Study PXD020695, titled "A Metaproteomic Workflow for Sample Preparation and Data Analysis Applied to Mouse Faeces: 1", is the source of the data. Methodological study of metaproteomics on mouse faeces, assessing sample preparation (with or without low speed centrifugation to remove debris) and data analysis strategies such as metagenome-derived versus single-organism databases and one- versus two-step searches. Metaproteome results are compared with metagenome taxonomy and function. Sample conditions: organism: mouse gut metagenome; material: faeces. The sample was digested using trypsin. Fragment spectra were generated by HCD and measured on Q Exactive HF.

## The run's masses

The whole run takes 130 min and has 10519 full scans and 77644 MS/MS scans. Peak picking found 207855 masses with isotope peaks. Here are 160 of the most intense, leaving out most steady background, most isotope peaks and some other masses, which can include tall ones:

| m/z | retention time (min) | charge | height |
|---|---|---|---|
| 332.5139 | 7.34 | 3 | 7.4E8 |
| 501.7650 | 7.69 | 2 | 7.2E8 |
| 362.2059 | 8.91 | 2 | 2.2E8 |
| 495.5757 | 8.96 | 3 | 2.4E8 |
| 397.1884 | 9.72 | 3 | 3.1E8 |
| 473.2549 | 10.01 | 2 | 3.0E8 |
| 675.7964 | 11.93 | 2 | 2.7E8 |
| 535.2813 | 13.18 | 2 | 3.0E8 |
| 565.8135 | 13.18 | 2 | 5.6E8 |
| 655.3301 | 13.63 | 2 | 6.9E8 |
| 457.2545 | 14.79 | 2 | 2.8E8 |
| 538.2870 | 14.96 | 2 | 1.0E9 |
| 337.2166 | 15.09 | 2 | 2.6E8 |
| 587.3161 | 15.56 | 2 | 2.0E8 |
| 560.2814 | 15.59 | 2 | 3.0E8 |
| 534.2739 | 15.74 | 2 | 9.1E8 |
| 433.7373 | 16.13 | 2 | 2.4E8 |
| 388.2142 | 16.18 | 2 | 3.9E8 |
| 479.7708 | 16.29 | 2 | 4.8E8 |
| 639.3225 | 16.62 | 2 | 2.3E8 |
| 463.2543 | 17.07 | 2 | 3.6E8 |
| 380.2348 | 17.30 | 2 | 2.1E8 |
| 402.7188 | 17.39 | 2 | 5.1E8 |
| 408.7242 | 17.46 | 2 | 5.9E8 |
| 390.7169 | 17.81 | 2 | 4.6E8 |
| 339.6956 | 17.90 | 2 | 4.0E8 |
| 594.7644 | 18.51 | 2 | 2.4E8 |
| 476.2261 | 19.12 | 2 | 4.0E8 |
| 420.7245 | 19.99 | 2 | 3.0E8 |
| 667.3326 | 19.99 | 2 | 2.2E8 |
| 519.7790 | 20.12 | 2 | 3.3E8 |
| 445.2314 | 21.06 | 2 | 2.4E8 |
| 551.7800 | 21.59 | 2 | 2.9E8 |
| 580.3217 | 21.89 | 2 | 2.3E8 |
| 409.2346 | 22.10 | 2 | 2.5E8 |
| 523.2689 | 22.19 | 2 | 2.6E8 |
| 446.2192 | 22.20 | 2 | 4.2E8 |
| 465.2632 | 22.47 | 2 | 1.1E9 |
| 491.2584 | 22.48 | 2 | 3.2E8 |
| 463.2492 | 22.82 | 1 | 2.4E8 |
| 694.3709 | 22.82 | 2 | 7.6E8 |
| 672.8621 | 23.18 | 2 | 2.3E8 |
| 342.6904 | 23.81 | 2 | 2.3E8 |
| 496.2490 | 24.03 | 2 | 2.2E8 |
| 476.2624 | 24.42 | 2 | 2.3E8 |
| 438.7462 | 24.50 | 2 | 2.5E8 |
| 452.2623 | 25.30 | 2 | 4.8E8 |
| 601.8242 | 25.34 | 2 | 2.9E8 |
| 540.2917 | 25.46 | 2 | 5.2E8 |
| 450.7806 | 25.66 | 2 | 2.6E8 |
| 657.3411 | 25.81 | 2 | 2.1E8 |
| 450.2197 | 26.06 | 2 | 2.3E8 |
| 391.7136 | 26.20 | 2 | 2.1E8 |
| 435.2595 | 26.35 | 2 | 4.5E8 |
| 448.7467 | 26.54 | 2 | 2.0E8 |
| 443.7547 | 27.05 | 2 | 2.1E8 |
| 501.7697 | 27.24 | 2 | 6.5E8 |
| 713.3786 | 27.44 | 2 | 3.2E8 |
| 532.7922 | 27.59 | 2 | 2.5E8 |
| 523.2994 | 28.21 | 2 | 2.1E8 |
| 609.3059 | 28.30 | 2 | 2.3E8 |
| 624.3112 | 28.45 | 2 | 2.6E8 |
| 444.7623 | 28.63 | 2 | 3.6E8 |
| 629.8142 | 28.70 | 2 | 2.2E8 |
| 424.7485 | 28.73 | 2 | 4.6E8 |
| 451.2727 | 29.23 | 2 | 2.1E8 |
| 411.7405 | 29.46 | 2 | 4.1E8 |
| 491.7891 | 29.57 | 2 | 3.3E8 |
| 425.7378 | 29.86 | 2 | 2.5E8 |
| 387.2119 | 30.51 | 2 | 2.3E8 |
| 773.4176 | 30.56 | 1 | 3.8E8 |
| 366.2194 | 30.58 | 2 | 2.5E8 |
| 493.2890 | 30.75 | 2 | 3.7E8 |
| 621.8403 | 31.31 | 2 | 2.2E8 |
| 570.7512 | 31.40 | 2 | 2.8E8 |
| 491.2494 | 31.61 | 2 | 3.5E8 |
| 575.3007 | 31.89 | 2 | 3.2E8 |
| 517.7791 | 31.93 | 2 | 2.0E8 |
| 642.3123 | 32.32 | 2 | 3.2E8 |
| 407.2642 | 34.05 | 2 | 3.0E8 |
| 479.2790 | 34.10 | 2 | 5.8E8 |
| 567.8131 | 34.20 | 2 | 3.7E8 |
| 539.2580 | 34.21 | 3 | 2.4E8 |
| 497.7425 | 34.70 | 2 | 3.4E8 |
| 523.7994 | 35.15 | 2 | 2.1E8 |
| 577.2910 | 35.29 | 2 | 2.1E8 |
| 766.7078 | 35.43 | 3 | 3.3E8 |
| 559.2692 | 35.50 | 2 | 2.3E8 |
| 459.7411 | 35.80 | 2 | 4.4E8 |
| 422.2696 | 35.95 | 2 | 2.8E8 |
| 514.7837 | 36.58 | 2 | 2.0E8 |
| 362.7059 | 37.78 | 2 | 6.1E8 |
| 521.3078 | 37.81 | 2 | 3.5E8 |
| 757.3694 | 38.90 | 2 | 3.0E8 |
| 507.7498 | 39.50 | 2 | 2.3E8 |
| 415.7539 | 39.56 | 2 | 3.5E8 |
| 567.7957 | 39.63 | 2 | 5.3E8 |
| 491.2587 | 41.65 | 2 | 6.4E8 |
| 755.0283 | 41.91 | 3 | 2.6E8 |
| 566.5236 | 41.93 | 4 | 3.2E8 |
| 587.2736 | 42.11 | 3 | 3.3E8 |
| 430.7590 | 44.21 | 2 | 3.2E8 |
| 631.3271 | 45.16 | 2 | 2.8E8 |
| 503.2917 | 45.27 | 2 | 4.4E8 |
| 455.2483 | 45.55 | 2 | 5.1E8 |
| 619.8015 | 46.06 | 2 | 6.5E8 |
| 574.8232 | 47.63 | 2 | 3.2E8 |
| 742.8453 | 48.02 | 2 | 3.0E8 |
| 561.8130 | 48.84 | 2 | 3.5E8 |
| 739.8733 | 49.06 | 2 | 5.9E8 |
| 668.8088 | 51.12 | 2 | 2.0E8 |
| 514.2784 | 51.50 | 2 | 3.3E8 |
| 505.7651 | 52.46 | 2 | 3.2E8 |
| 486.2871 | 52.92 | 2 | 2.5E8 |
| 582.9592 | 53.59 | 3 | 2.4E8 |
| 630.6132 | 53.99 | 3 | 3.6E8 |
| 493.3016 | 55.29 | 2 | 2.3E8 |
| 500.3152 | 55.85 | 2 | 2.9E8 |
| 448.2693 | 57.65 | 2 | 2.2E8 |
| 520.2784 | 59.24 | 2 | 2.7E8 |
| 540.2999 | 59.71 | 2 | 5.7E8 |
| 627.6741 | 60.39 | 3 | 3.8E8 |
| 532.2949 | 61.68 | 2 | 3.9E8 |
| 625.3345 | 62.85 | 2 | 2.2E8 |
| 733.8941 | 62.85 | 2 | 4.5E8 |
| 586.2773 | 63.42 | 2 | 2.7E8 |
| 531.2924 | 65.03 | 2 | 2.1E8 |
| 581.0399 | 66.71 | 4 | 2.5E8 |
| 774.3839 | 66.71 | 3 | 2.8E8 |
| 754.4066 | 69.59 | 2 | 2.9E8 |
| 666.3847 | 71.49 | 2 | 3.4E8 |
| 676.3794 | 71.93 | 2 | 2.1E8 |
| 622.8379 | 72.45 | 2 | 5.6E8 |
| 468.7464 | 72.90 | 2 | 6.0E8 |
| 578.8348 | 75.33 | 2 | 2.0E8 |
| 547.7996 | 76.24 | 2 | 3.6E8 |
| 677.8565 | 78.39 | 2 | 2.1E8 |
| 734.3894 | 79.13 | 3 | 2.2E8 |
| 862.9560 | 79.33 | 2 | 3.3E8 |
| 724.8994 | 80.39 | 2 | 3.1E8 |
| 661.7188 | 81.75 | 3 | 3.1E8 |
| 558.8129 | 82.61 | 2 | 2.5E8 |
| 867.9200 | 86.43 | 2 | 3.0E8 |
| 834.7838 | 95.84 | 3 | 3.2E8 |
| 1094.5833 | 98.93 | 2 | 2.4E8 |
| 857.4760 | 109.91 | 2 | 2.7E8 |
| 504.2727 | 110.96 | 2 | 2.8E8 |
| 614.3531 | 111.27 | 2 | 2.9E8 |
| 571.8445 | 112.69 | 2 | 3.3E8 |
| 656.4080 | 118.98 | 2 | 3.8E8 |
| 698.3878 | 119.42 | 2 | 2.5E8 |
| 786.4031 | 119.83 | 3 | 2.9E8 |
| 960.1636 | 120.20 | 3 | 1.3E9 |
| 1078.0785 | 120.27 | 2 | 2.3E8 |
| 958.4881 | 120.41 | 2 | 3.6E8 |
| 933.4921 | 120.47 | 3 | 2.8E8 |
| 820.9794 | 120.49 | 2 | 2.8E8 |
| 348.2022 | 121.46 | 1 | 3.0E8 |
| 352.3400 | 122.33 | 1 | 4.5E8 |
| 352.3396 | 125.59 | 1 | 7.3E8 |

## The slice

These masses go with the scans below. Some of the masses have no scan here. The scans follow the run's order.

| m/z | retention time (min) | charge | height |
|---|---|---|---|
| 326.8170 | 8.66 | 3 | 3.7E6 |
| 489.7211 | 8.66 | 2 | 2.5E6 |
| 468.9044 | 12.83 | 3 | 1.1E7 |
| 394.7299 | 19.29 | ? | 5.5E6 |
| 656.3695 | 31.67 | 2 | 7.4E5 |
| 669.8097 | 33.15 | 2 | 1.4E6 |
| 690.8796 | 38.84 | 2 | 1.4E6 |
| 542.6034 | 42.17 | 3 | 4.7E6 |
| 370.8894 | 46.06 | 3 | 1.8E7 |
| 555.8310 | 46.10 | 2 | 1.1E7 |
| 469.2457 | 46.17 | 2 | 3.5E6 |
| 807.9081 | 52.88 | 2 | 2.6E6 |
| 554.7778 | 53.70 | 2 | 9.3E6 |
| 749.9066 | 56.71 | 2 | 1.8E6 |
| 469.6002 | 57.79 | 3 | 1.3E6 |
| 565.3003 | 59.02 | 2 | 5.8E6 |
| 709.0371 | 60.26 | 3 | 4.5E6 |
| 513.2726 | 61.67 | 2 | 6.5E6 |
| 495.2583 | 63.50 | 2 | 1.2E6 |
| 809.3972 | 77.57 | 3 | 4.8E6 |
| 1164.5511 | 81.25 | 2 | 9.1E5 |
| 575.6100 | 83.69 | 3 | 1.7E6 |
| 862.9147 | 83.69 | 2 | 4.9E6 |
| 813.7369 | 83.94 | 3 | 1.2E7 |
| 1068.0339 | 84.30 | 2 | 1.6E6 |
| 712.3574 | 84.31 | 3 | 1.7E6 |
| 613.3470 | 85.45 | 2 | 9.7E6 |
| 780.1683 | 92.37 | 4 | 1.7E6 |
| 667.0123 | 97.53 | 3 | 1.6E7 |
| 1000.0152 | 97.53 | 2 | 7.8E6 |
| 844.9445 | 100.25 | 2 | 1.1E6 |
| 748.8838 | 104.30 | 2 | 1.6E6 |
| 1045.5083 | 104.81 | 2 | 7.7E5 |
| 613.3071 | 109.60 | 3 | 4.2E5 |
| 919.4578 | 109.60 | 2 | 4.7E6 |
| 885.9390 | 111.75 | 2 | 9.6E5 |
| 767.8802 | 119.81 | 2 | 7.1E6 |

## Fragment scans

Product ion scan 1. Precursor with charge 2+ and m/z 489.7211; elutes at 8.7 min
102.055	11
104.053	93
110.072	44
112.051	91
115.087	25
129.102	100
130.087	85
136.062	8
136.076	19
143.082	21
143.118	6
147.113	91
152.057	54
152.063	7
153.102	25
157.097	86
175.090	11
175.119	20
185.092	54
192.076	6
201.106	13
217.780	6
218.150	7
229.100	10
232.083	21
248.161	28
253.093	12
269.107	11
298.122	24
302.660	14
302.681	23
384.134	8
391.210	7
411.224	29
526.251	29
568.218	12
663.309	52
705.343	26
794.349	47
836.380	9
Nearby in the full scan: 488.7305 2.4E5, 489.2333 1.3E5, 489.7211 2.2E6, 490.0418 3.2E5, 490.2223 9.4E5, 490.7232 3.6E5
Sequence: SPMHDYTK
Reliability: 99%
Also possible: none
Explained peaks: 129.102 [y1-H2O], 104.053 [immonium M], 147.113 [y1], 157.097 [a2], 130.087 [y1-NH3], 185.092 [b2], 663.309 [y5], 794.349 [y6], 110.072 [immonium H], 526.251 [y4], 411.224 [y3], 248.161 [y2], 298.122 [b3-H2O], 136.076 [immonium Y], 201.106 [int PM-CO], 253.093 [int HD], 568.218 [b5], 269.107 [int MH], 229.100 [int PM], 384.134 [int MHD]

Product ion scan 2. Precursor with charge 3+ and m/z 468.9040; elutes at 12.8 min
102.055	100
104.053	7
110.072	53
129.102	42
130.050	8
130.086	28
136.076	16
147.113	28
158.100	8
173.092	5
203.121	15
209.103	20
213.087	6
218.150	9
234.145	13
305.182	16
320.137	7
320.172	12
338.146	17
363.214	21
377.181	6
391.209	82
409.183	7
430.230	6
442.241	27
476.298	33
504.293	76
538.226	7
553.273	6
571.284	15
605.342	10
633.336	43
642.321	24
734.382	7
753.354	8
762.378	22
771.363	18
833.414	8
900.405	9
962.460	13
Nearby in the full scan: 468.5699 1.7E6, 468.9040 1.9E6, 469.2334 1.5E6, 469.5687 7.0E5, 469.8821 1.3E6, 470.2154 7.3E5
Sequence: RYAIEEAEHASK at M+1
Reliability: 99%
Also possible: none
Explained peaks: 102.055 [immonium E], 391.209 [b3], 504.293 [b4], 110.072 [immonium H], 633.336 [b5], 129.102 [y1-H2O], 476.298 [a4], 130.086 [y1-NH3], 147.113 [y1], 442.241 [y4], 642.321 [y6], 762.378 [b6], 363.214 [a3], 209.103 [int HA], 771.363 [y7], 338.146 [int AEH], 305.182 [y3], 136.076 [immonium Y], 571.284 [y5], 962.460 [b8], 234.145 [y2], 320.172 [b2], 605.342 [a5], 900.405 [y8], 753.354 [y7-H2O], 833.414 [b7], 409.183 [int AEHA], 734.382 [a6], 320.137 [int AEH-H2O], 553.273 [y5-H2O], 377.181 [y7-H2O++]

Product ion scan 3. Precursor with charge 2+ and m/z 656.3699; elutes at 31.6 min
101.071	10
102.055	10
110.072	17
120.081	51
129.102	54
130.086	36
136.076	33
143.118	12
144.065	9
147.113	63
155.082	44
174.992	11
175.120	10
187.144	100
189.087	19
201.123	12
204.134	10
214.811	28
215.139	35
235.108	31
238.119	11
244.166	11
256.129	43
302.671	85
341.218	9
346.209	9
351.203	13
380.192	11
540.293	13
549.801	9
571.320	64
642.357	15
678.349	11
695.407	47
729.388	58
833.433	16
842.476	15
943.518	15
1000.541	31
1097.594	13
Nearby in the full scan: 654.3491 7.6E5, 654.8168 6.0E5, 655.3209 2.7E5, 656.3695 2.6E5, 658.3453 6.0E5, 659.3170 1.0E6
Sequence: TLPGTLSAPQAQK
Reliability: 99%
Also possible: none
Explained peaks: 187.144 [a2], 571.320 [y5], 147.113 [y1], 729.388 [y7], 129.102 [y1-H2O], 155.082 [int PG], 256.129 [int PGT], 130.086 [y1-NH3], 215.139 [b2], 1000.541 [y10], 842.476 [y8], 943.518 [y9], 642.357 [y6], 540.293 [y11-H2O++], 1097.594 [y11], 351.203 [b4-H2O], 201.123 [int LS], 238.119 [int PGT-H2O], 101.071 [immonium Q], 346.209 [y3]

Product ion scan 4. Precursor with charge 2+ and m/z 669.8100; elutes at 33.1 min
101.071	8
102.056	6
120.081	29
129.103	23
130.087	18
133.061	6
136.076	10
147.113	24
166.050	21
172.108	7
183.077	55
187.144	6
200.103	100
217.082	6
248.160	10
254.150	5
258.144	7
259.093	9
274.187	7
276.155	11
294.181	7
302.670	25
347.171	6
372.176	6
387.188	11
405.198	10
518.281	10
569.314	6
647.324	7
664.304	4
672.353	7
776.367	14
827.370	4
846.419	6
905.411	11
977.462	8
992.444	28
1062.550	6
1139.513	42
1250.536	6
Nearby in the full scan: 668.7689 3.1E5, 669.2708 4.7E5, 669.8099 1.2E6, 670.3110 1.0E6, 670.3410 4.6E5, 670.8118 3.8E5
Sequence: AQFSEEELEEK
Reliability: 99%
Also possible: none
Explained peaks: 200.103 [b2], 183.077 [b2-NH3], 1139.513 [y9], 120.081 [immonium F], 992.444 [y8], 147.113 [y1], 129.103 [y1-H2O], 130.087 [y1-NH3], 776.367 [y6], 387.188 [y3-H2O], 905.411 [y7], 276.155 [y2], 518.281 [y4], 405.198 [y3], 259.093 [int EE], 101.071 [immonium Q], 647.324 [y5], 258.144 [y2-H2O], 172.108 [a2], 372.176 [int EEL], 347.171 [b3], 217.082 [int SE], 102.056 [immonium E], 1250.536 [y10-NH3]

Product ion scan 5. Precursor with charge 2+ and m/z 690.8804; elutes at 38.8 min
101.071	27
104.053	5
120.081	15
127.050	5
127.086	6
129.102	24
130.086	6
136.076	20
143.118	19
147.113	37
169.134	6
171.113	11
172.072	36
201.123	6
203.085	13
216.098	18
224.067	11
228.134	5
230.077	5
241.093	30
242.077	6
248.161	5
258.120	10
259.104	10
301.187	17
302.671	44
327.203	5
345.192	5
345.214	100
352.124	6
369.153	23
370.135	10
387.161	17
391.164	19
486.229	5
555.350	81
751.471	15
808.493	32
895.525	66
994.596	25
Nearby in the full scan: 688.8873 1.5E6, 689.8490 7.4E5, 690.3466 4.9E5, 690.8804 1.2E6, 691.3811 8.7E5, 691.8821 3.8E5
Sequence: NGSQVSGPVPLPTK
Reliability: 99%
Also possible: none
Explained peaks: 345.214 [y3], 555.350 [y5], 895.525 [y9], 147.113 [y1], 172.072 [b2], 808.493 [y8], 241.093 [b3-H2O], 101.071 [immonium Q], 994.596 [y10], 129.102 [y1-H2O], 369.153 [b4-H2O], 216.098 [int SQ], 387.161 [b4], 751.471 [y7], 259.104 [b3], 370.135 [b4-NH3], 242.077 [b3-NH3], 130.086 [y1-NH3], 228.134 [int QV], 248.161 [y2], 327.203 [y3-H2O], 486.229 [b5]

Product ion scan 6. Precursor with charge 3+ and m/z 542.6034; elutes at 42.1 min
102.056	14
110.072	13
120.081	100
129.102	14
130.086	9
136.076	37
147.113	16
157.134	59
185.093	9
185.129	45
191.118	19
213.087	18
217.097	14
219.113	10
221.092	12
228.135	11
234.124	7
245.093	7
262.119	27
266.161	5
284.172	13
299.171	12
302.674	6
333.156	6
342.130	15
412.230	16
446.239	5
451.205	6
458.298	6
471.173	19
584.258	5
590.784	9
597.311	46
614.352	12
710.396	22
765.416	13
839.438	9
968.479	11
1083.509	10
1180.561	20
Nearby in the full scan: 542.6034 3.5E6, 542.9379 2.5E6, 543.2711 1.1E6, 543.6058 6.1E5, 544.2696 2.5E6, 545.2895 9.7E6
Sequence: IAFNPDEEIGQGAHK
Reliability: 99%
Also possible: none
Explained peaks: 120.081 [immonium F], 157.134 [a2], 597.311 [y6], 185.129 [b2], 262.119 [int FN], 710.396 [y7], 1180.561 [y11], 471.173 [int PDEE], 191.118 [int AF-CO], 213.087 [int PD], 147.113 [y1], 412.230 [y4], 342.130 [int PDE], 129.102 [y1-H2O], 102.056 [immonium E], 284.172 [y2], 110.072 [immonium H], 299.171 [int IGQ], 968.479 [y9], 219.113 [int AF], 1083.509 [y10], 839.438 [y8], 185.093 [int PD-CO], 590.784 [y11++], 130.086 [y1-NH3], 234.124 [int FN-CO], 333.156 [int AFN], 266.161 [y2-H2O], 446.239 [b4], 584.258 [int PDEEI]

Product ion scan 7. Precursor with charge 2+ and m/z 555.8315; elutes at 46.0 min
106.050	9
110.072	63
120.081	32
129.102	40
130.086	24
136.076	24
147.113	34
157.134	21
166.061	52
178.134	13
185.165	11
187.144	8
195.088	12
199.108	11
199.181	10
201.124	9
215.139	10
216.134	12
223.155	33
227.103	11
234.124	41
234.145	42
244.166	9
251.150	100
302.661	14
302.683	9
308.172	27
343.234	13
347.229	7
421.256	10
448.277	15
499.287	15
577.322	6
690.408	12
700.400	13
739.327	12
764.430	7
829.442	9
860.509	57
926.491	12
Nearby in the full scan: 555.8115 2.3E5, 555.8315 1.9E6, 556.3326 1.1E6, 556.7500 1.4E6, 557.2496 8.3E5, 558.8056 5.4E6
Sequence: LHGILETLSK
Reliability: 99%
Also possible: none
Explained peaks: 251.150 [b2], 110.072 [immonium H], 860.509 [y8], 234.145 [y2], 129.102 [y1-H2O], 147.113 [y1], 223.155 [a2], 308.172 [b3], 130.086 [y1-NH3], 499.287 [y9++], 448.277 [y4], 216.134 [y2-H2O], 690.408 [y6], 195.088 [int HG], 421.256 [b4], 215.139 [int TL], 201.124 [int LS], 187.144 [int TL-CO], 347.229 [y3], 764.430 [b7], 577.322 [y5]

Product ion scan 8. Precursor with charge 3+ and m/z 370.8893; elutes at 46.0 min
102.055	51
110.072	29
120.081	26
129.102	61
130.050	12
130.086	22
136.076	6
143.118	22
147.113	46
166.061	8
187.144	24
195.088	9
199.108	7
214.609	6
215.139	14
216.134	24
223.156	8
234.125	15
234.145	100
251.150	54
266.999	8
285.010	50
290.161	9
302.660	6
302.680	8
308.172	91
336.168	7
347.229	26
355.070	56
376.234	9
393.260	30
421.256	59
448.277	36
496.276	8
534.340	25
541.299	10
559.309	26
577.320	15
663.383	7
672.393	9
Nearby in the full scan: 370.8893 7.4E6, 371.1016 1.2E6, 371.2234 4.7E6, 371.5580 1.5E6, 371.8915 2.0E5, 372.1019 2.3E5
The same neutral mass as scan 7, at another charge and at about the same time. Shared peaks include that scan's b2, b3, b4, y1, y2, y3, y4 and y5.
Sequence: LHGILETLSK
Reliability: 99%
Also possible: none
Explained peaks: 234.145 [y2], 308.172 [b3], 129.102 [y1-H2O], 421.256 [b4], 251.150 [b2], 102.055 [immonium E], 147.113 [y1], 448.277 [y4], 393.260 [a4], 110.072 [immonium H], 347.229 [y3], 559.309 [y5-H2O], 534.340 [b5], 187.144 [int TL-CO], 216.134 [y2-H2O], 130.086 [y1-NH3], 577.320 [y5], 215.139 [int TL], 672.393 [y6-H2O], 290.161 [b3-H2O], 195.088 [int HG], 223.156 [a2], 663.383 [b6]

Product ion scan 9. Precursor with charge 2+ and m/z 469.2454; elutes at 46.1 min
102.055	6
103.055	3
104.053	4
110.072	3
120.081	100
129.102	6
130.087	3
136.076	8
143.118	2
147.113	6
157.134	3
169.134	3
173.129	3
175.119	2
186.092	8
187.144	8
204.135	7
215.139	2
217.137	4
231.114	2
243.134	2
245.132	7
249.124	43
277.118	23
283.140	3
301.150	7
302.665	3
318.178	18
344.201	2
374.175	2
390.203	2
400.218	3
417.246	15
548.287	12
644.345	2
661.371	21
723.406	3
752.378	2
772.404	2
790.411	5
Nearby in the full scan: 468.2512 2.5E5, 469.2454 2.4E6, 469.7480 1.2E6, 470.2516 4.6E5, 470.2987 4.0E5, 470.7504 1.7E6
Sequence: FELMVNGK
Reliability: 98%
Also possible: none
Explained peaks: 120.081 [immonium F], 249.124 [a2], 277.118 [b2], 661.371 [y6], 318.178 [y3], 417.246 [y4], 548.287 [y5], 301.150 [y3-NH3], 204.135 [y2], 245.132 [int LM], 129.102 [y1-H2O], 147.113 [y1], 102.055 [immonium E], 790.411 [y7], 217.137 [int LM-CO], 104.053 [immonium M], 400.218 [y4-NH3], 130.087 [y1-NH3], 772.404 [y7-H2O], 243.134 [int EL], 644.345 [y6-NH3], 215.139 [int EL-CO], 390.203 [b3], 344.201 [int LMV], 374.175 [int ELM], 231.114 [int MV]

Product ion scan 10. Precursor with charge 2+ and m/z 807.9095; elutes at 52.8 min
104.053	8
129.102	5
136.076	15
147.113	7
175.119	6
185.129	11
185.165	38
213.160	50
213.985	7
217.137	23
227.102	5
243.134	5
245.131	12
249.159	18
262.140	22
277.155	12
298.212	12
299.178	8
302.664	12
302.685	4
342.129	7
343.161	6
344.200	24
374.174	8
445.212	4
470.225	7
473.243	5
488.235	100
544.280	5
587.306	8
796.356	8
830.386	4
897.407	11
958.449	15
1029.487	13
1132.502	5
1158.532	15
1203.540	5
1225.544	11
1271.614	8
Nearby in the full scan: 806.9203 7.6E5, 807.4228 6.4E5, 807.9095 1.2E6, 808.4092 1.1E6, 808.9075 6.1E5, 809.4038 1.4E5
Sequence: VIMIEAGANEVPEDK
Reliability: 99%
Also possible: none
Explained peaks: 488.235 [y4], 213.160 [b2], 185.165 [a2], 344.200 [b3], 217.137 [int IM-CO], 262.140 [y2], 1158.532 [y11], 958.449 [y9], 1029.487 [y10], 245.131 [int IM], 104.053 [immonium M], 587.306 [y5], 374.174 [int MIE], 1271.614 [y12], 470.225 [y4-H2O], 147.113 [y1], 342.129 [int PED], 343.161 [int NEV], 129.102 [y1-H2O], 227.102 [int PE], 243.134 [int IE], 830.386 [y7], 445.212 [int MIEA]

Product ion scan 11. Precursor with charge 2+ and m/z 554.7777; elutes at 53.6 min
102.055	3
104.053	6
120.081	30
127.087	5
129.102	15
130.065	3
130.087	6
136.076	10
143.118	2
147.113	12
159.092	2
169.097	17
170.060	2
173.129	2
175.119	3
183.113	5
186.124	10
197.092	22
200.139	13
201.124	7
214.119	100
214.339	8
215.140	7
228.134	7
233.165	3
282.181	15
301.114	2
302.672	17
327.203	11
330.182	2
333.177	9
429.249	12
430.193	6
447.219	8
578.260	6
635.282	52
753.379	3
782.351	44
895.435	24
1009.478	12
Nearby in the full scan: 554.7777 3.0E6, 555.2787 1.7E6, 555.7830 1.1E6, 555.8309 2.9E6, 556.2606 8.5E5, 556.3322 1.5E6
Sequence: VNLFGMNGEK
Reliability: 99%
Also possible: none
Explained peaks: 214.119 [b2], 635.282 [y6], 782.351 [y7], 120.081 [immonium F], 895.435 [y8], 197.092 [b2-NH3], 129.102 [y1-H2O], 200.139 [int NL-CO], 147.113 [y1], 1009.478 [y9], 327.203 [b3], 186.124 [a2], 333.177 [y3], 447.219 [y4], 228.134 [int NL], 104.053 [immonium M], 130.087 [y1-NH3], 578.260 [y5], 430.193 [y4-NH3], 102.055 [immonium E], 301.114 [int NGE]

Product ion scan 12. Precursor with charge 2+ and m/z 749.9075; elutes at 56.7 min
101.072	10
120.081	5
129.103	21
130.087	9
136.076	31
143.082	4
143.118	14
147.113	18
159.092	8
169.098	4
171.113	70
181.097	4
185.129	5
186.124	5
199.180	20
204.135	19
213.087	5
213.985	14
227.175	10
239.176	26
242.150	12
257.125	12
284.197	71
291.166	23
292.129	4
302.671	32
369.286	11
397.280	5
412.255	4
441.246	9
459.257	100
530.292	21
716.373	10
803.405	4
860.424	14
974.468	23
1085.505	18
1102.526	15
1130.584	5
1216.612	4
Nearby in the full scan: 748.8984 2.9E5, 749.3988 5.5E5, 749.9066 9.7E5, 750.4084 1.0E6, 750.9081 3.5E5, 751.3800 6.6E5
Sequence: VALIQNGSWAPASGK
Reliability: 99%
Also possible: none
Explained peaks: 459.257 [y5], 284.197 [b3], 171.113 [b2], 974.468 [y10], 291.166 [y3], 129.103 [y1-H2O], 530.292 [y6], 199.180 [int LI-CO], 204.135 [y2], 147.113 [y1], 1085.505 [y11-NH3], 1102.526 [y11], 143.118 [a2], 860.424 [y9], 242.150 [int IQ], 369.286 [a4], 227.175 [int LI], 101.072 [immonium Q], 716.373 [y7], 130.087 [y1-NH3], 441.246 [y5-H2O], 159.092 [immonium W], 186.124 [y2-H2O], 185.129 [int AL], 397.280 [b4], 169.098 [int AP], 803.405 [y8]

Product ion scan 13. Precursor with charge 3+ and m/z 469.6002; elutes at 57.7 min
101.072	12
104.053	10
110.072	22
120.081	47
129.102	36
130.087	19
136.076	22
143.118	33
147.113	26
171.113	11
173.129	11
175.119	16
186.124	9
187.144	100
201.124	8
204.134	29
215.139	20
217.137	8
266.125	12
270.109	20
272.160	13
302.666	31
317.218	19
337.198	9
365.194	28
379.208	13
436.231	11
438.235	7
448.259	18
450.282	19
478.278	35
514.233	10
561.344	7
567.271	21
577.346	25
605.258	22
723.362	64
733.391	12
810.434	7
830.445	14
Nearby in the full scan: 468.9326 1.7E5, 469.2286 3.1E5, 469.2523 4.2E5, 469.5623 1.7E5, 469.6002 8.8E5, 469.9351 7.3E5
Sequence: VGAHIVPGDIMIGK
Reliability: 99%
Also possible: none
Explained peaks: 129.102 [a2], 478.278 [b5], 204.134 [y2], 365.194 [b4], 147.113 [y1], 577.346 [b6], 110.072 [immonium H], 270.109 [int PGD], 450.282 [a5], 130.087 [y1-NH3], 317.218 [y3], 448.259 [y4], 830.445 [y8], 379.208 [int GAHI], 266.125 [int GAH], 733.391 [y7], 514.233 [int PGDIM], 104.053 [immonium M], 186.124 [y2-H2O], 337.198 [a4], 561.344 [y5]

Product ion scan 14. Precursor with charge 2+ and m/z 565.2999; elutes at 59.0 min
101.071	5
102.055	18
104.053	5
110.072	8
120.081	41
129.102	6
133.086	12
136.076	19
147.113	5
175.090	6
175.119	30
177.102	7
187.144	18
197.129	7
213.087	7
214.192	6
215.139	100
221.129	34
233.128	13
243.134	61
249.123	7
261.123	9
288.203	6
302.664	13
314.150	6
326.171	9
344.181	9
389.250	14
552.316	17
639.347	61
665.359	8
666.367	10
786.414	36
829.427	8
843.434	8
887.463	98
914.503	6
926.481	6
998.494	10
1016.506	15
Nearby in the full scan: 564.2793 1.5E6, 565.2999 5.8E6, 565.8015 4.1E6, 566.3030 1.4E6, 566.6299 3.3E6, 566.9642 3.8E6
Sequence: LETFSYTLR
Reliability: 99%
Also possible: none
Explained peaks: 215.139 [a2], 887.463 [y7], 243.134 [b2], 639.347 [y5], 120.081 [immonium F], 786.414 [y6], 221.129 [int TF-CO], 175.119 [y1], 136.076 [immonium Y], 102.055 [immonium E], 552.316 [y4], 1016.506 [y8], 389.250 [y3], 998.494 [y8-H2O], 344.181 [b3], 326.171 [b3-H2O], 249.123 [int TF], 288.203 [y2]

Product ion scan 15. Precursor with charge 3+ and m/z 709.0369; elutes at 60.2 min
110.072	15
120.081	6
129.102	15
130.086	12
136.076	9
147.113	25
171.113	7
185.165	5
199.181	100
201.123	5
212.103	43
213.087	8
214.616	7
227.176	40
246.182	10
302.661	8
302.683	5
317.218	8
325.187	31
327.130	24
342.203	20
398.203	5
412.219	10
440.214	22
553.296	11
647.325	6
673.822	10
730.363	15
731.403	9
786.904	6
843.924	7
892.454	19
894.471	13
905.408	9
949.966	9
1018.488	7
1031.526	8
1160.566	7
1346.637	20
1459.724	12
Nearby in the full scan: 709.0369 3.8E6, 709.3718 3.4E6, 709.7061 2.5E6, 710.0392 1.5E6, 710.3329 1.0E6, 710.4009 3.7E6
Sequence: unassigned

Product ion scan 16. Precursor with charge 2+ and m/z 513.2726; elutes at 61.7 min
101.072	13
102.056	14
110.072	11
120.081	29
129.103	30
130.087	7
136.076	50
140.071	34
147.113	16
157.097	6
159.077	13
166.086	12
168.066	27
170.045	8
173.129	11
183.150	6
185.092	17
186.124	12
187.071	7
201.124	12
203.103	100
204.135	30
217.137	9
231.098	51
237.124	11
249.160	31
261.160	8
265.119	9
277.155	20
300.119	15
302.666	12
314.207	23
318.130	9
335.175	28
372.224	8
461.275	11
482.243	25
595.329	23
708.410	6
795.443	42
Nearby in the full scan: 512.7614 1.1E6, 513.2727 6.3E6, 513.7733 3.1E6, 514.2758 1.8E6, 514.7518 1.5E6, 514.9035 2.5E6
Sequence: TESILFMGK
Reliability: 99%
Also possible: none
Explained peaks: 203.103 [a2], 231.098 [b2], 795.443 [y7], 129.103 [y1-H2O], 204.135 [y2], 120.081 [immonium F], 335.175 [y3], 482.243 [y4], 595.329 [y5], 314.207 [int SIL], 147.113 [y1], 300.119 [b3-H2O], 102.056 [immonium E], 201.124 [int SI], 186.124 [y2-H2O], 173.129 [int SI-CO], 461.275 [int SILF], 318.130 [b3], 261.160 [int LF], 130.087 [y1-NH3], 708.410 [y6]

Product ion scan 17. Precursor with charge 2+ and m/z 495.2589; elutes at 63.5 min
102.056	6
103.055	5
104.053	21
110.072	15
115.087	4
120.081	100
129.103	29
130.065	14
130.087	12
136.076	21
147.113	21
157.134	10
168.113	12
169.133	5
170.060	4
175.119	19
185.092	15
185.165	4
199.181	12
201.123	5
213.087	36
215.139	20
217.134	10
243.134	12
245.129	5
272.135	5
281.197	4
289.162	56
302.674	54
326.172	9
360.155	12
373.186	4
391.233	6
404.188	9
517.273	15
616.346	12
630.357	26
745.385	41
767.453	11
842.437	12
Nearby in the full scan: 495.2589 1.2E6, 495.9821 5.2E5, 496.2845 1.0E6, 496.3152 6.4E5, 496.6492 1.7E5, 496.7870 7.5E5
Sequence: FPDILDNR
Reliability: 99%
Also possible: none
Explained peaks: 120.081 [immonium F], 289.162 [y2], 745.385 [y6], 213.087 [int PD], 630.357 [y5], 175.119 [y1], 517.273 [y4], 185.092 [int PD-CO], 360.155 [b3], 842.437 [y7], 217.134 [a2], 404.188 [y3], 326.172 [int PDI], 245.129 [b2], 272.135 [y2-NH3]

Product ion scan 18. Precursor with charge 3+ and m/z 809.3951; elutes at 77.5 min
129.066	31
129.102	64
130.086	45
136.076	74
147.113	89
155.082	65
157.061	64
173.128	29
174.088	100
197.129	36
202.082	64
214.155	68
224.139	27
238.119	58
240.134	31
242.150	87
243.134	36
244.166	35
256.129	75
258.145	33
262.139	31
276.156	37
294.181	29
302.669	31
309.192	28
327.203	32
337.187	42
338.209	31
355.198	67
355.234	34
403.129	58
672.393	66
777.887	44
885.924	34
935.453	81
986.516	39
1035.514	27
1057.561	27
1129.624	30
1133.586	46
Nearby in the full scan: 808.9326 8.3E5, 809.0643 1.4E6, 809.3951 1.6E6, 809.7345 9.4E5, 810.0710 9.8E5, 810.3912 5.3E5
Sequence: NSPGTVVTDMPVYRGEEFGLEK at M+1
Reliability: 85%
Also possible: N(deam)SPGTVVTDMPVYRGEEFGLEK (5%)
Either deamidation, or the instrument picked a heavier isotope.
Explained peaks for the leading candidate: 174.088 [a2], 147.113 [y1], 935.453 [y16++], 256.129 [int PGT], 136.076 [immonium Y], 355.198 [int PGTV], 202.082 [b2], 129.102 [y1-H2O], 238.119 [int PGT-H2O], 130.086 [y1-NH3], 777.887 [y13++], 276.156 [y2], 885.924 [y15++], 258.145 [y2-H2O], 1035.514 [y18++]

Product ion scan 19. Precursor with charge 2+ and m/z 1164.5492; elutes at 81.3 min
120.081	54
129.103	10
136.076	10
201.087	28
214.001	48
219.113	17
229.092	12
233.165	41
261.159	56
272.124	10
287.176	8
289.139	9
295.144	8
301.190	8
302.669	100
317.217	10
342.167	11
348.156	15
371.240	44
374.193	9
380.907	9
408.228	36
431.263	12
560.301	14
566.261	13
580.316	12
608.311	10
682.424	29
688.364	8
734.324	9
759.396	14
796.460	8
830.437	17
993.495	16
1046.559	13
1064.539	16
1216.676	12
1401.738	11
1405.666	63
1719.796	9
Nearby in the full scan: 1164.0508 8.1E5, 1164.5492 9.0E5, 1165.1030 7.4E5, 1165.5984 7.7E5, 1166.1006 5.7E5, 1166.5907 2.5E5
Sequence: LFFAEAENPDEAYAAQENGIK at M+1
Reliability: 98%
Also possible: none
Explained peaks: 1405.666 [y13], 261.159 [b2], 120.081 [immonium F], 233.165 [a2], 408.228 [b3], 201.087 [int AE], 219.113 [int FA], 830.437 [y8], 993.495 [y9], 1064.539 [y10], 348.156 [int FAE], 560.301 [y5], 759.396 [y7], 431.263 [y4], 580.316 [a5], 272.124 [int AEA], 136.076 [immonium Y], 129.103 [y1-H2O], 317.217 [y3], 608.311 [b5], 1719.796 [y16], 295.144 [int FF], 688.364 [y6]

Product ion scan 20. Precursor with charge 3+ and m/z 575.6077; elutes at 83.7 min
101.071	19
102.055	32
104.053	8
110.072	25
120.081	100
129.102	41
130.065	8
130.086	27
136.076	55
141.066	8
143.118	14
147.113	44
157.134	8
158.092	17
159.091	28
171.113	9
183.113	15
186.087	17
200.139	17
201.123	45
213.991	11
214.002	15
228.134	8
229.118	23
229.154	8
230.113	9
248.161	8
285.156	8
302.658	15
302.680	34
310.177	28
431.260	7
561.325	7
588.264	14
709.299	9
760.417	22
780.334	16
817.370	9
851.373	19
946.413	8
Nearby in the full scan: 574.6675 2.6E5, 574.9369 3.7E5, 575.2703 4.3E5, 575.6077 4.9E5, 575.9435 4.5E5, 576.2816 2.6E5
Sequence: INGFTFVETQYDYK
Reliability: 90%
Also possible: none
Explained peaks: 120.081 [immonium F], 136.076 [immonium Y], 147.113 [y1], 129.102 [y1-H2O], 102.055 [immonium E], 310.177 [y2], 130.086 [y1-NH3], 101.071 [immonium Q], 200.139 [a2], 588.264 [y4], 817.370 [y6], 946.413 [y7], 228.134 [b2], 285.156 [b3]

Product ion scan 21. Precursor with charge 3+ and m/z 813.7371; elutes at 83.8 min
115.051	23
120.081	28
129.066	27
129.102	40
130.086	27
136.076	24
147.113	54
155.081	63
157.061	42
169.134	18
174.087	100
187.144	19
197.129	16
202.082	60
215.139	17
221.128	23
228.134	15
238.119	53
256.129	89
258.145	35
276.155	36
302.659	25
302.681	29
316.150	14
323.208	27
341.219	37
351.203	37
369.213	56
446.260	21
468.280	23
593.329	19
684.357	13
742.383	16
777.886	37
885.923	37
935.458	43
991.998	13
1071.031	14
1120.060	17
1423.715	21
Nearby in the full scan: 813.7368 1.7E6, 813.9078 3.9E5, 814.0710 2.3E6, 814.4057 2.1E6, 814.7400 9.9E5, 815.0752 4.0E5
Sequence: no confident match

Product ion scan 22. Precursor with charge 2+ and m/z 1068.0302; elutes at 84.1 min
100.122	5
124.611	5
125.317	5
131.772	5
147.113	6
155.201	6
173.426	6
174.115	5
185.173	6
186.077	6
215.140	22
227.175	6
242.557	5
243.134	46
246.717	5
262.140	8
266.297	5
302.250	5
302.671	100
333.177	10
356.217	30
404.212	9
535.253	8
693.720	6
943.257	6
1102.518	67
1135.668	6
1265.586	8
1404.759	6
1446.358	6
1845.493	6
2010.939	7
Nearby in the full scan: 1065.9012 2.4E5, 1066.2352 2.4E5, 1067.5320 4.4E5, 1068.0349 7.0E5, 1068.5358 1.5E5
Sequence: EILLGTNQYPNINEMAADK at M+1
Reliability: 90%
Also possible: EILLGTN(deam)QYPNINEMAADK (5%)
Either deamidation, or the instrument picked a heavier isotope.
Explained peaks for the leading candidate: 1102.518 [y10], 243.134 [b2], 356.217 [b3], 215.140 [a2], 333.177 [y3], 404.212 [y4], 1265.586 [y11], 535.253 [y5], 262.140 [y2], 227.175 [int IL], 147.113 [y1]

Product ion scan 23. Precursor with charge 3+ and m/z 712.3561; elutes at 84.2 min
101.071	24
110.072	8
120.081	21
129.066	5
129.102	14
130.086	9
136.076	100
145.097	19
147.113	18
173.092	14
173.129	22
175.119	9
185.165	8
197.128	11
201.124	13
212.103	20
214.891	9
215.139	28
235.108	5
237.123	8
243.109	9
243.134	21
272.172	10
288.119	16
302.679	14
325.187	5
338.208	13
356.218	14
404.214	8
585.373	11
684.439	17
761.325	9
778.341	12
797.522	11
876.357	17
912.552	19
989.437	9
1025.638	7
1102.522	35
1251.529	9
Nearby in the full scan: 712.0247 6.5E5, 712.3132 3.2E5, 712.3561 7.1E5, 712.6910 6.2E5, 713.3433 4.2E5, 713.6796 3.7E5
Sequence: EILLGTNQYPNINEMAADK at M+1
Reliability: 85%
Also possible: EILLGTN(deam)QYPNINEMAADK (5%)
Either deamidation, or the instrument picked a heavier isotope.
Explained peaks for the leading candidate: 136.076 [immonium Y], 1102.522 [y10], 215.139 [a2], 101.071 [immonium Q], 243.134 [b2], 212.103 [int PN], 147.113 [y1], 129.102 [y1-H2O], 356.218 [b3], 338.208 [b3-H2O], 778.341 [y7], 130.086 [y1-NH3], 243.109 [int NQ], 404.214 [y4], 325.187 [int PNI]

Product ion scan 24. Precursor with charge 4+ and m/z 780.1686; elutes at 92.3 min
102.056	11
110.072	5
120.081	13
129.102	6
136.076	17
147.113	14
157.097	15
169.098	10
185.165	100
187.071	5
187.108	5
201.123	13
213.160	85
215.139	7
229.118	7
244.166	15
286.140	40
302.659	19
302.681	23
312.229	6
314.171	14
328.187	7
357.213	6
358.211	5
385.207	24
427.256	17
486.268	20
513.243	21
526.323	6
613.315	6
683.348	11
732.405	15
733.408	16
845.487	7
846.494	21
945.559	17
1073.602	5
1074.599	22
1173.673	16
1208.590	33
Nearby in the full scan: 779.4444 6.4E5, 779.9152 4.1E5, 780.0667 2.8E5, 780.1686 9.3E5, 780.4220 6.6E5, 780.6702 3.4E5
Sequence: VIVDVLPNHTAIDHTAVLPALDEAVGGHDK at M+1
Reliability: 85%
Also possible: none
Explained peaks: 185.165 [a2], 213.160 [b2], 1208.590 [y12], 513.243 [y5], 427.256 [b4], 157.097 [int VG], 314.171 [int VDV], 147.113 [y1], 201.123 [int ID-CO], 683.348 [y7], 102.056 [immonium E], 169.098 [int PA], 229.118 [int ID], 328.187 [int IVD], 129.102 [y1-H2O], 526.323 [b5], 312.229 [b3], 110.072 [immonium H]

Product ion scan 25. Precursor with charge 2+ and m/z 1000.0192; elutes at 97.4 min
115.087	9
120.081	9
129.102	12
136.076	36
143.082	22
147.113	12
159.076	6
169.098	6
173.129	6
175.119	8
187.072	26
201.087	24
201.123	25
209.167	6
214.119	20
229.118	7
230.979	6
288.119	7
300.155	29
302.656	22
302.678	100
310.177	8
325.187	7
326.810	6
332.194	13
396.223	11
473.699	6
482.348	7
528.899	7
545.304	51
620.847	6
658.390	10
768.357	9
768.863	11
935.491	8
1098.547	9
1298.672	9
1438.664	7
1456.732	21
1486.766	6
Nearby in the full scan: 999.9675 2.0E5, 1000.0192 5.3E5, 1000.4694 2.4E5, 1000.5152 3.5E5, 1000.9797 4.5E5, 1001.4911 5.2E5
Sequence: AAAESLGTSLYNYIGGVNAK
Reliability: 90%
Also possible: none
Explained peaks: 545.304 [y6], 136.076 [immonium Y], 201.123 [y2-NH3], 201.087 [int AE], 143.082 [b2], 1456.732 [y14], 214.119 [b3], 332.194 [y3], 129.102 [y1-H2O], 147.113 [y1], 658.390 [y7], 115.087 [a2], 1098.547 [y10], 1298.672 [y12], 935.491 [y9], 288.119 [int AES], 159.076 [int GT]

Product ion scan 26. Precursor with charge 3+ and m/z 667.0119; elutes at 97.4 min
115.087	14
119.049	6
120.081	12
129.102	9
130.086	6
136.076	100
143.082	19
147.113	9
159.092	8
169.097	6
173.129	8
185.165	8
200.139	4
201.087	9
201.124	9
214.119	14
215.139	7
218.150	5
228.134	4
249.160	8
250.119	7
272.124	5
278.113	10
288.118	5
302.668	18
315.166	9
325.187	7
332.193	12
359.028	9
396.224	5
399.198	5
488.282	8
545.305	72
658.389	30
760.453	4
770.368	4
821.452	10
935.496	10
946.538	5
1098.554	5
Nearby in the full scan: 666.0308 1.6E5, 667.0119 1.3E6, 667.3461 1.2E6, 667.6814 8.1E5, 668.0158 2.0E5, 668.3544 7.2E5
The same neutral mass as scan 25, in a different charge state and at about the same time. Recurring here: that scan's b2, b3, y1, y3, y6, y7, y9 and y10.
Sequence: AAAESLGTSLYNYIGGVNAK
Reliability: 99%
Also possible: none
Explained peaks: 136.076 [immonium Y], 545.305 [y6], 658.389 [y7], 143.082 [b2], 214.119 [b3], 115.087 [a2], 332.193 [y3], 821.452 [y8], 935.496 [y9], 278.113 [int YN], 147.113 [y1], 315.166 [y3-NH3], 201.087 [int AE], 129.102 [y1-H2O], 201.124 [y2-NH3], 488.282 [y5], 250.119 [int YN-CO], 130.086 [y1-NH3], 218.150 [y2], 272.124 [int AAE], 1098.554 [y10], 288.118 [int AES], 228.134 [int IGG], 200.139 [y2-H2O], 770.368 [b9-H2O]

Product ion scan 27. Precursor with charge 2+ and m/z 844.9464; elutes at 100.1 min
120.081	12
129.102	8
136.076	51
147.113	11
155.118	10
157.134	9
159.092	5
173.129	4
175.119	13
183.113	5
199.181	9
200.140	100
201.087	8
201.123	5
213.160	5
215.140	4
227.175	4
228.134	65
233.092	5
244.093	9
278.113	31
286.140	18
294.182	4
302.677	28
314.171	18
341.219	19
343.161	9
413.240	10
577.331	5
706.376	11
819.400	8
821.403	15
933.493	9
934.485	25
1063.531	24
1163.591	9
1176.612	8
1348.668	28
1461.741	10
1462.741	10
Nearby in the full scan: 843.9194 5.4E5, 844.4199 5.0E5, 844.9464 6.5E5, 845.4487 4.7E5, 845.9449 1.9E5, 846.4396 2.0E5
Sequence: NIIGDLELDETLTSR
Reliability: 90%
Also possible: none
Explained peaks: 200.140 [a2], 228.134 [b2], 1348.668 [y12], 934.485 [y8], 1063.531 [y9], 341.219 [b3], 286.140 [int IGD], 821.403 [y7], 175.119 [y1], 706.376 [y6], 1462.741 [y13 M+1], 1461.741 [y13], 199.181 [int II-CO], 1176.612 [y10], 577.331 [y5], 227.175 [int II], 215.140 [int TL]

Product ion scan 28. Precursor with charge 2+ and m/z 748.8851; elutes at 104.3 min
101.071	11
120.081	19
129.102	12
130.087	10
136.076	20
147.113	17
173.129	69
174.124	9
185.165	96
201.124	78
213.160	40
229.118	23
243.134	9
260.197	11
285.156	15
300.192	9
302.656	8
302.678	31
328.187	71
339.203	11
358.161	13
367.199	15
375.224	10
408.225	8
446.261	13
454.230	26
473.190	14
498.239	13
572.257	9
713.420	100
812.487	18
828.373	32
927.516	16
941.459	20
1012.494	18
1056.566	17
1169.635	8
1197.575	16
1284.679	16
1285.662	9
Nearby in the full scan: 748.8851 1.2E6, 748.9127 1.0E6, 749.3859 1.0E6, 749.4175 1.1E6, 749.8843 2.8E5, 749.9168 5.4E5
Sequence: SIVGQALGSWMGYK
Reliability: 99%
Also possible: none
Explained peaks: 201.124 [b2], 173.129 [a2], 828.373 [y7], 136.076 [immonium Y], 941.459 [y8], 1012.494 [y9], 147.113 [y1], 1197.575 [y11], 367.199 [y3], 285.156 [int VGQ], 498.239 [y4], 129.102 [y1-H2O], 101.071 [immonium Q], 339.203 [b4-H2O], 130.087 [y1-NH3], 300.192 [b3]

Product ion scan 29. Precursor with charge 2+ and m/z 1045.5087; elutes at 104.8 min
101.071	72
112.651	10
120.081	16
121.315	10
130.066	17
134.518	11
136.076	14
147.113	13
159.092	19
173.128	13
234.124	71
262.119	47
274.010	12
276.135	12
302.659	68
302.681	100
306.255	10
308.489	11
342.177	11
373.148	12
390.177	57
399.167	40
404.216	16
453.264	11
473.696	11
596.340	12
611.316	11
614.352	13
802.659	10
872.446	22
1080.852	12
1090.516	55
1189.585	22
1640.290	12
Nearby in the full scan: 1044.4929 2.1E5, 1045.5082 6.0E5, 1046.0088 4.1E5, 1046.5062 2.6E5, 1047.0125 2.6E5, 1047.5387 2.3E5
Sequence: NFQPDWIVAM(ox)GGGSPIDAAK
Reliability: 90%
Also possible: none
Explained peaks: 101.071 [immonium Q], 234.124 [a2], 390.177 [b3], 1090.516 [y12], 262.119 [b2], 399.167 [int PDW], 1189.585 [y13], 872.446 [y10], 159.092 [immonium W], 404.216 [y4], 120.081 [immonium F], 614.352 [y6], 147.113 [y1], 373.148 [b3-NH3], 596.340 [y6-H2O], 276.135 [int FQ], 611.316 [int PDWIV]

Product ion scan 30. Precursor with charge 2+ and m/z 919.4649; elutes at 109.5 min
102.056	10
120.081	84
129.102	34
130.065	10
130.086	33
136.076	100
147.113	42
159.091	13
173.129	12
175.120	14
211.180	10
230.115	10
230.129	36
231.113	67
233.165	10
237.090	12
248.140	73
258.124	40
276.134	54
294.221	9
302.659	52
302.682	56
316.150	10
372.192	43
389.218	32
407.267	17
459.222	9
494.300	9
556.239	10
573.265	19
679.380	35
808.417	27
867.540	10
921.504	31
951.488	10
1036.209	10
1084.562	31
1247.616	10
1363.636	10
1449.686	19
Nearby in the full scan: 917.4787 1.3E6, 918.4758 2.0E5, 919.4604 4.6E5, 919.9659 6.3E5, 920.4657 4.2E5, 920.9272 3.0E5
Sequence: QFLSDYYLENASFLK
Reliability: 90%
Also possible: none
Explained peaks: 136.076 [immonium Y], 120.081 [immonium F], 248.140 [a2], 276.134 [b2], 372.192 [b3-NH3], 147.113 [y1], 258.124 [b2-H2O], 679.380 [y6], 129.102 [y1-H2O], 130.086 [y1-NH3], 389.218 [b3], 1084.562 [y9], 921.504 [y8], 808.417 [y7], 573.265 [b5-H2O], 1449.686 [y12], 407.267 [y3], 316.150 [int LSD], 102.056 [immonium E], 1247.616 [y10], 459.222 [b4-NH3], 494.300 [y4]

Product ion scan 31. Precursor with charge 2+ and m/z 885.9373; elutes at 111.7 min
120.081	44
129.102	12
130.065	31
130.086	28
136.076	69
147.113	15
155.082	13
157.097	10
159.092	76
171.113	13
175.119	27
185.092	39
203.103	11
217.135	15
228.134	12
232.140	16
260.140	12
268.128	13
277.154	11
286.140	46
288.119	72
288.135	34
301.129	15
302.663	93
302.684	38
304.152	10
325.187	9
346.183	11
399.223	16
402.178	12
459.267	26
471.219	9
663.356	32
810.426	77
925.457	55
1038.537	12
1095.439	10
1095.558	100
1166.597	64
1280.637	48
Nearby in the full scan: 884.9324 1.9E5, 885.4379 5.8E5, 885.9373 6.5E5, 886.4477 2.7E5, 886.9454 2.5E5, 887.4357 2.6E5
Sequence: TTTWNAGLDFGFLNGR at M+1
Reliability: 99%
Also possible: none
Explained peaks: 1095.558 [y10], 810.426 [y7], 159.092 [immonium W], 1166.597 [y11], 925.457 [y8], 1280.637 [y12], 286.140 [b3-H2O], 120.081 [immonium F], 185.092 [b2-H2O], 288.135 [int TW], 663.356 [y6], 175.119 [y1], 459.267 [y4], 232.140 [y2], 301.129 [int WN], 171.113 [int GL], 1038.537 [y9], 402.178 [int TWN], 260.140 [int TW-CO], 228.134 [int LN], 346.183 [y3], 203.103 [b2], 304.152 [b3]

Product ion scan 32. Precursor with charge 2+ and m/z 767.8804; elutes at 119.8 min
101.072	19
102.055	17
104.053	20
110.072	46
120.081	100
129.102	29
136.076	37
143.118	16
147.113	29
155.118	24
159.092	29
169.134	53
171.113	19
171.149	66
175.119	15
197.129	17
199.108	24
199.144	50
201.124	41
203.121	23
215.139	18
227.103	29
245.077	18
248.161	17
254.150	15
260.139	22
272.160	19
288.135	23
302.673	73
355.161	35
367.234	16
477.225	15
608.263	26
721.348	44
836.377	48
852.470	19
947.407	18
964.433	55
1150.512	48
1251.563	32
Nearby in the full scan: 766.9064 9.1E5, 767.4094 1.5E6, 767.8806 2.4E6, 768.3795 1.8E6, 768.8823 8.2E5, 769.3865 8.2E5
Sequence: LGITWQDLMNMGR
Reliability: 99%
Also possible: none
Explained peaks: 964.433 [y8], 1150.512 [y9], 836.377 [y7], 721.348 [y6], 1251.563 [y10], 159.092 [immonium W], 608.263 [y5], 104.053 [immonium M], 272.160 [int GIT], 171.113 [b2], 101.072 [immonium Q], 947.407 [y8-NH3], 143.118 [a2], 367.234 [b4-H2O], 477.225 [y4], 175.119 [y1], 254.150 [int GIT-H2O]

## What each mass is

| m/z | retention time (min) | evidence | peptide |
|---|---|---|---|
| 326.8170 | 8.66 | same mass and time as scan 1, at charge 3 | SPMHDYTK |
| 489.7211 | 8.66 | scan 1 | SPMHDYTK |
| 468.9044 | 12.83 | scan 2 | RYAIEEAEHASK at M+1 |
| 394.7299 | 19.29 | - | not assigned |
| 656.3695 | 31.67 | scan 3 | TLPGTLSAPQAQK |
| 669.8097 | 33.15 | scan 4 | AQFSEEELEEK |
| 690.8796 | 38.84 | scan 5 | NGSQVSGPVPLPTK |
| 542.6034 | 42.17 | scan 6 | IAFNPDEEIGQGAHK |
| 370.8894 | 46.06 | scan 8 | LHGILETLSK |
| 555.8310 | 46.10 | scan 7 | LHGILETLSK |
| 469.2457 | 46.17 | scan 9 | FELMVNGK |
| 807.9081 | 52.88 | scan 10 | VIMIEAGANEVPEDK |
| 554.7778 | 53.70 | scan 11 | VNLFGMNGEK |
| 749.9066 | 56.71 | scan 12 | VALIQNGSWAPASGK |
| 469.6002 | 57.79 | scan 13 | VGAHIVPGDIMIGK |
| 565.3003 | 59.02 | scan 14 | LETFSYTLR |
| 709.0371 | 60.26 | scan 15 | not assigned |
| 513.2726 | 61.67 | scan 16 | TESILFMGK |
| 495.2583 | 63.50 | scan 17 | FPDILDNR |
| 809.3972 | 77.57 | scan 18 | NSPGTVVTDMPVYRGEEFGLEK at M+1 |
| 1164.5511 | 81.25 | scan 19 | LFFAEAENPDEAYAAQENGIK at M+1 |
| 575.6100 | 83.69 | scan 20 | INGFTFVETQYDYK |
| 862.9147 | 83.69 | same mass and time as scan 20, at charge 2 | INGFTFVETQYDYK |
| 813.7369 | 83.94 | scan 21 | not assigned |
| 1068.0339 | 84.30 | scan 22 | EILLGTNQYPNINEMAADK at M+1 |
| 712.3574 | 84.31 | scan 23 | EILLGTNQYPNINEMAADK at M+1 |
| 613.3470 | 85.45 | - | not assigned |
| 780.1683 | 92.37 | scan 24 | VIVDVLPNHTAIDHTAVLPALDEAVGGHDK at M+1 |
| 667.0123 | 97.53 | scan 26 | AAAESLGTSLYNYIGGVNAK |
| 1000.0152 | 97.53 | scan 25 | AAAESLGTSLYNYIGGVNAK |
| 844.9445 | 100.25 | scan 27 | NIIGDLELDETLTSR |
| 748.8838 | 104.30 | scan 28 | SIVGQALGSWMGYK |
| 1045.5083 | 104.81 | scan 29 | NFQPDWIVAM(ox)GGGSPIDAAK |
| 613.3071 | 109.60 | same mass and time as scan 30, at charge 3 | QFLSDYYLENASFLK |
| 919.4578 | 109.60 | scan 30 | QFLSDYYLENASFLK |
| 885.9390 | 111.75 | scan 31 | TTTWNAGLDFGFLNGR at M+1 |
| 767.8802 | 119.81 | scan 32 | LGITWQDLMNMGR |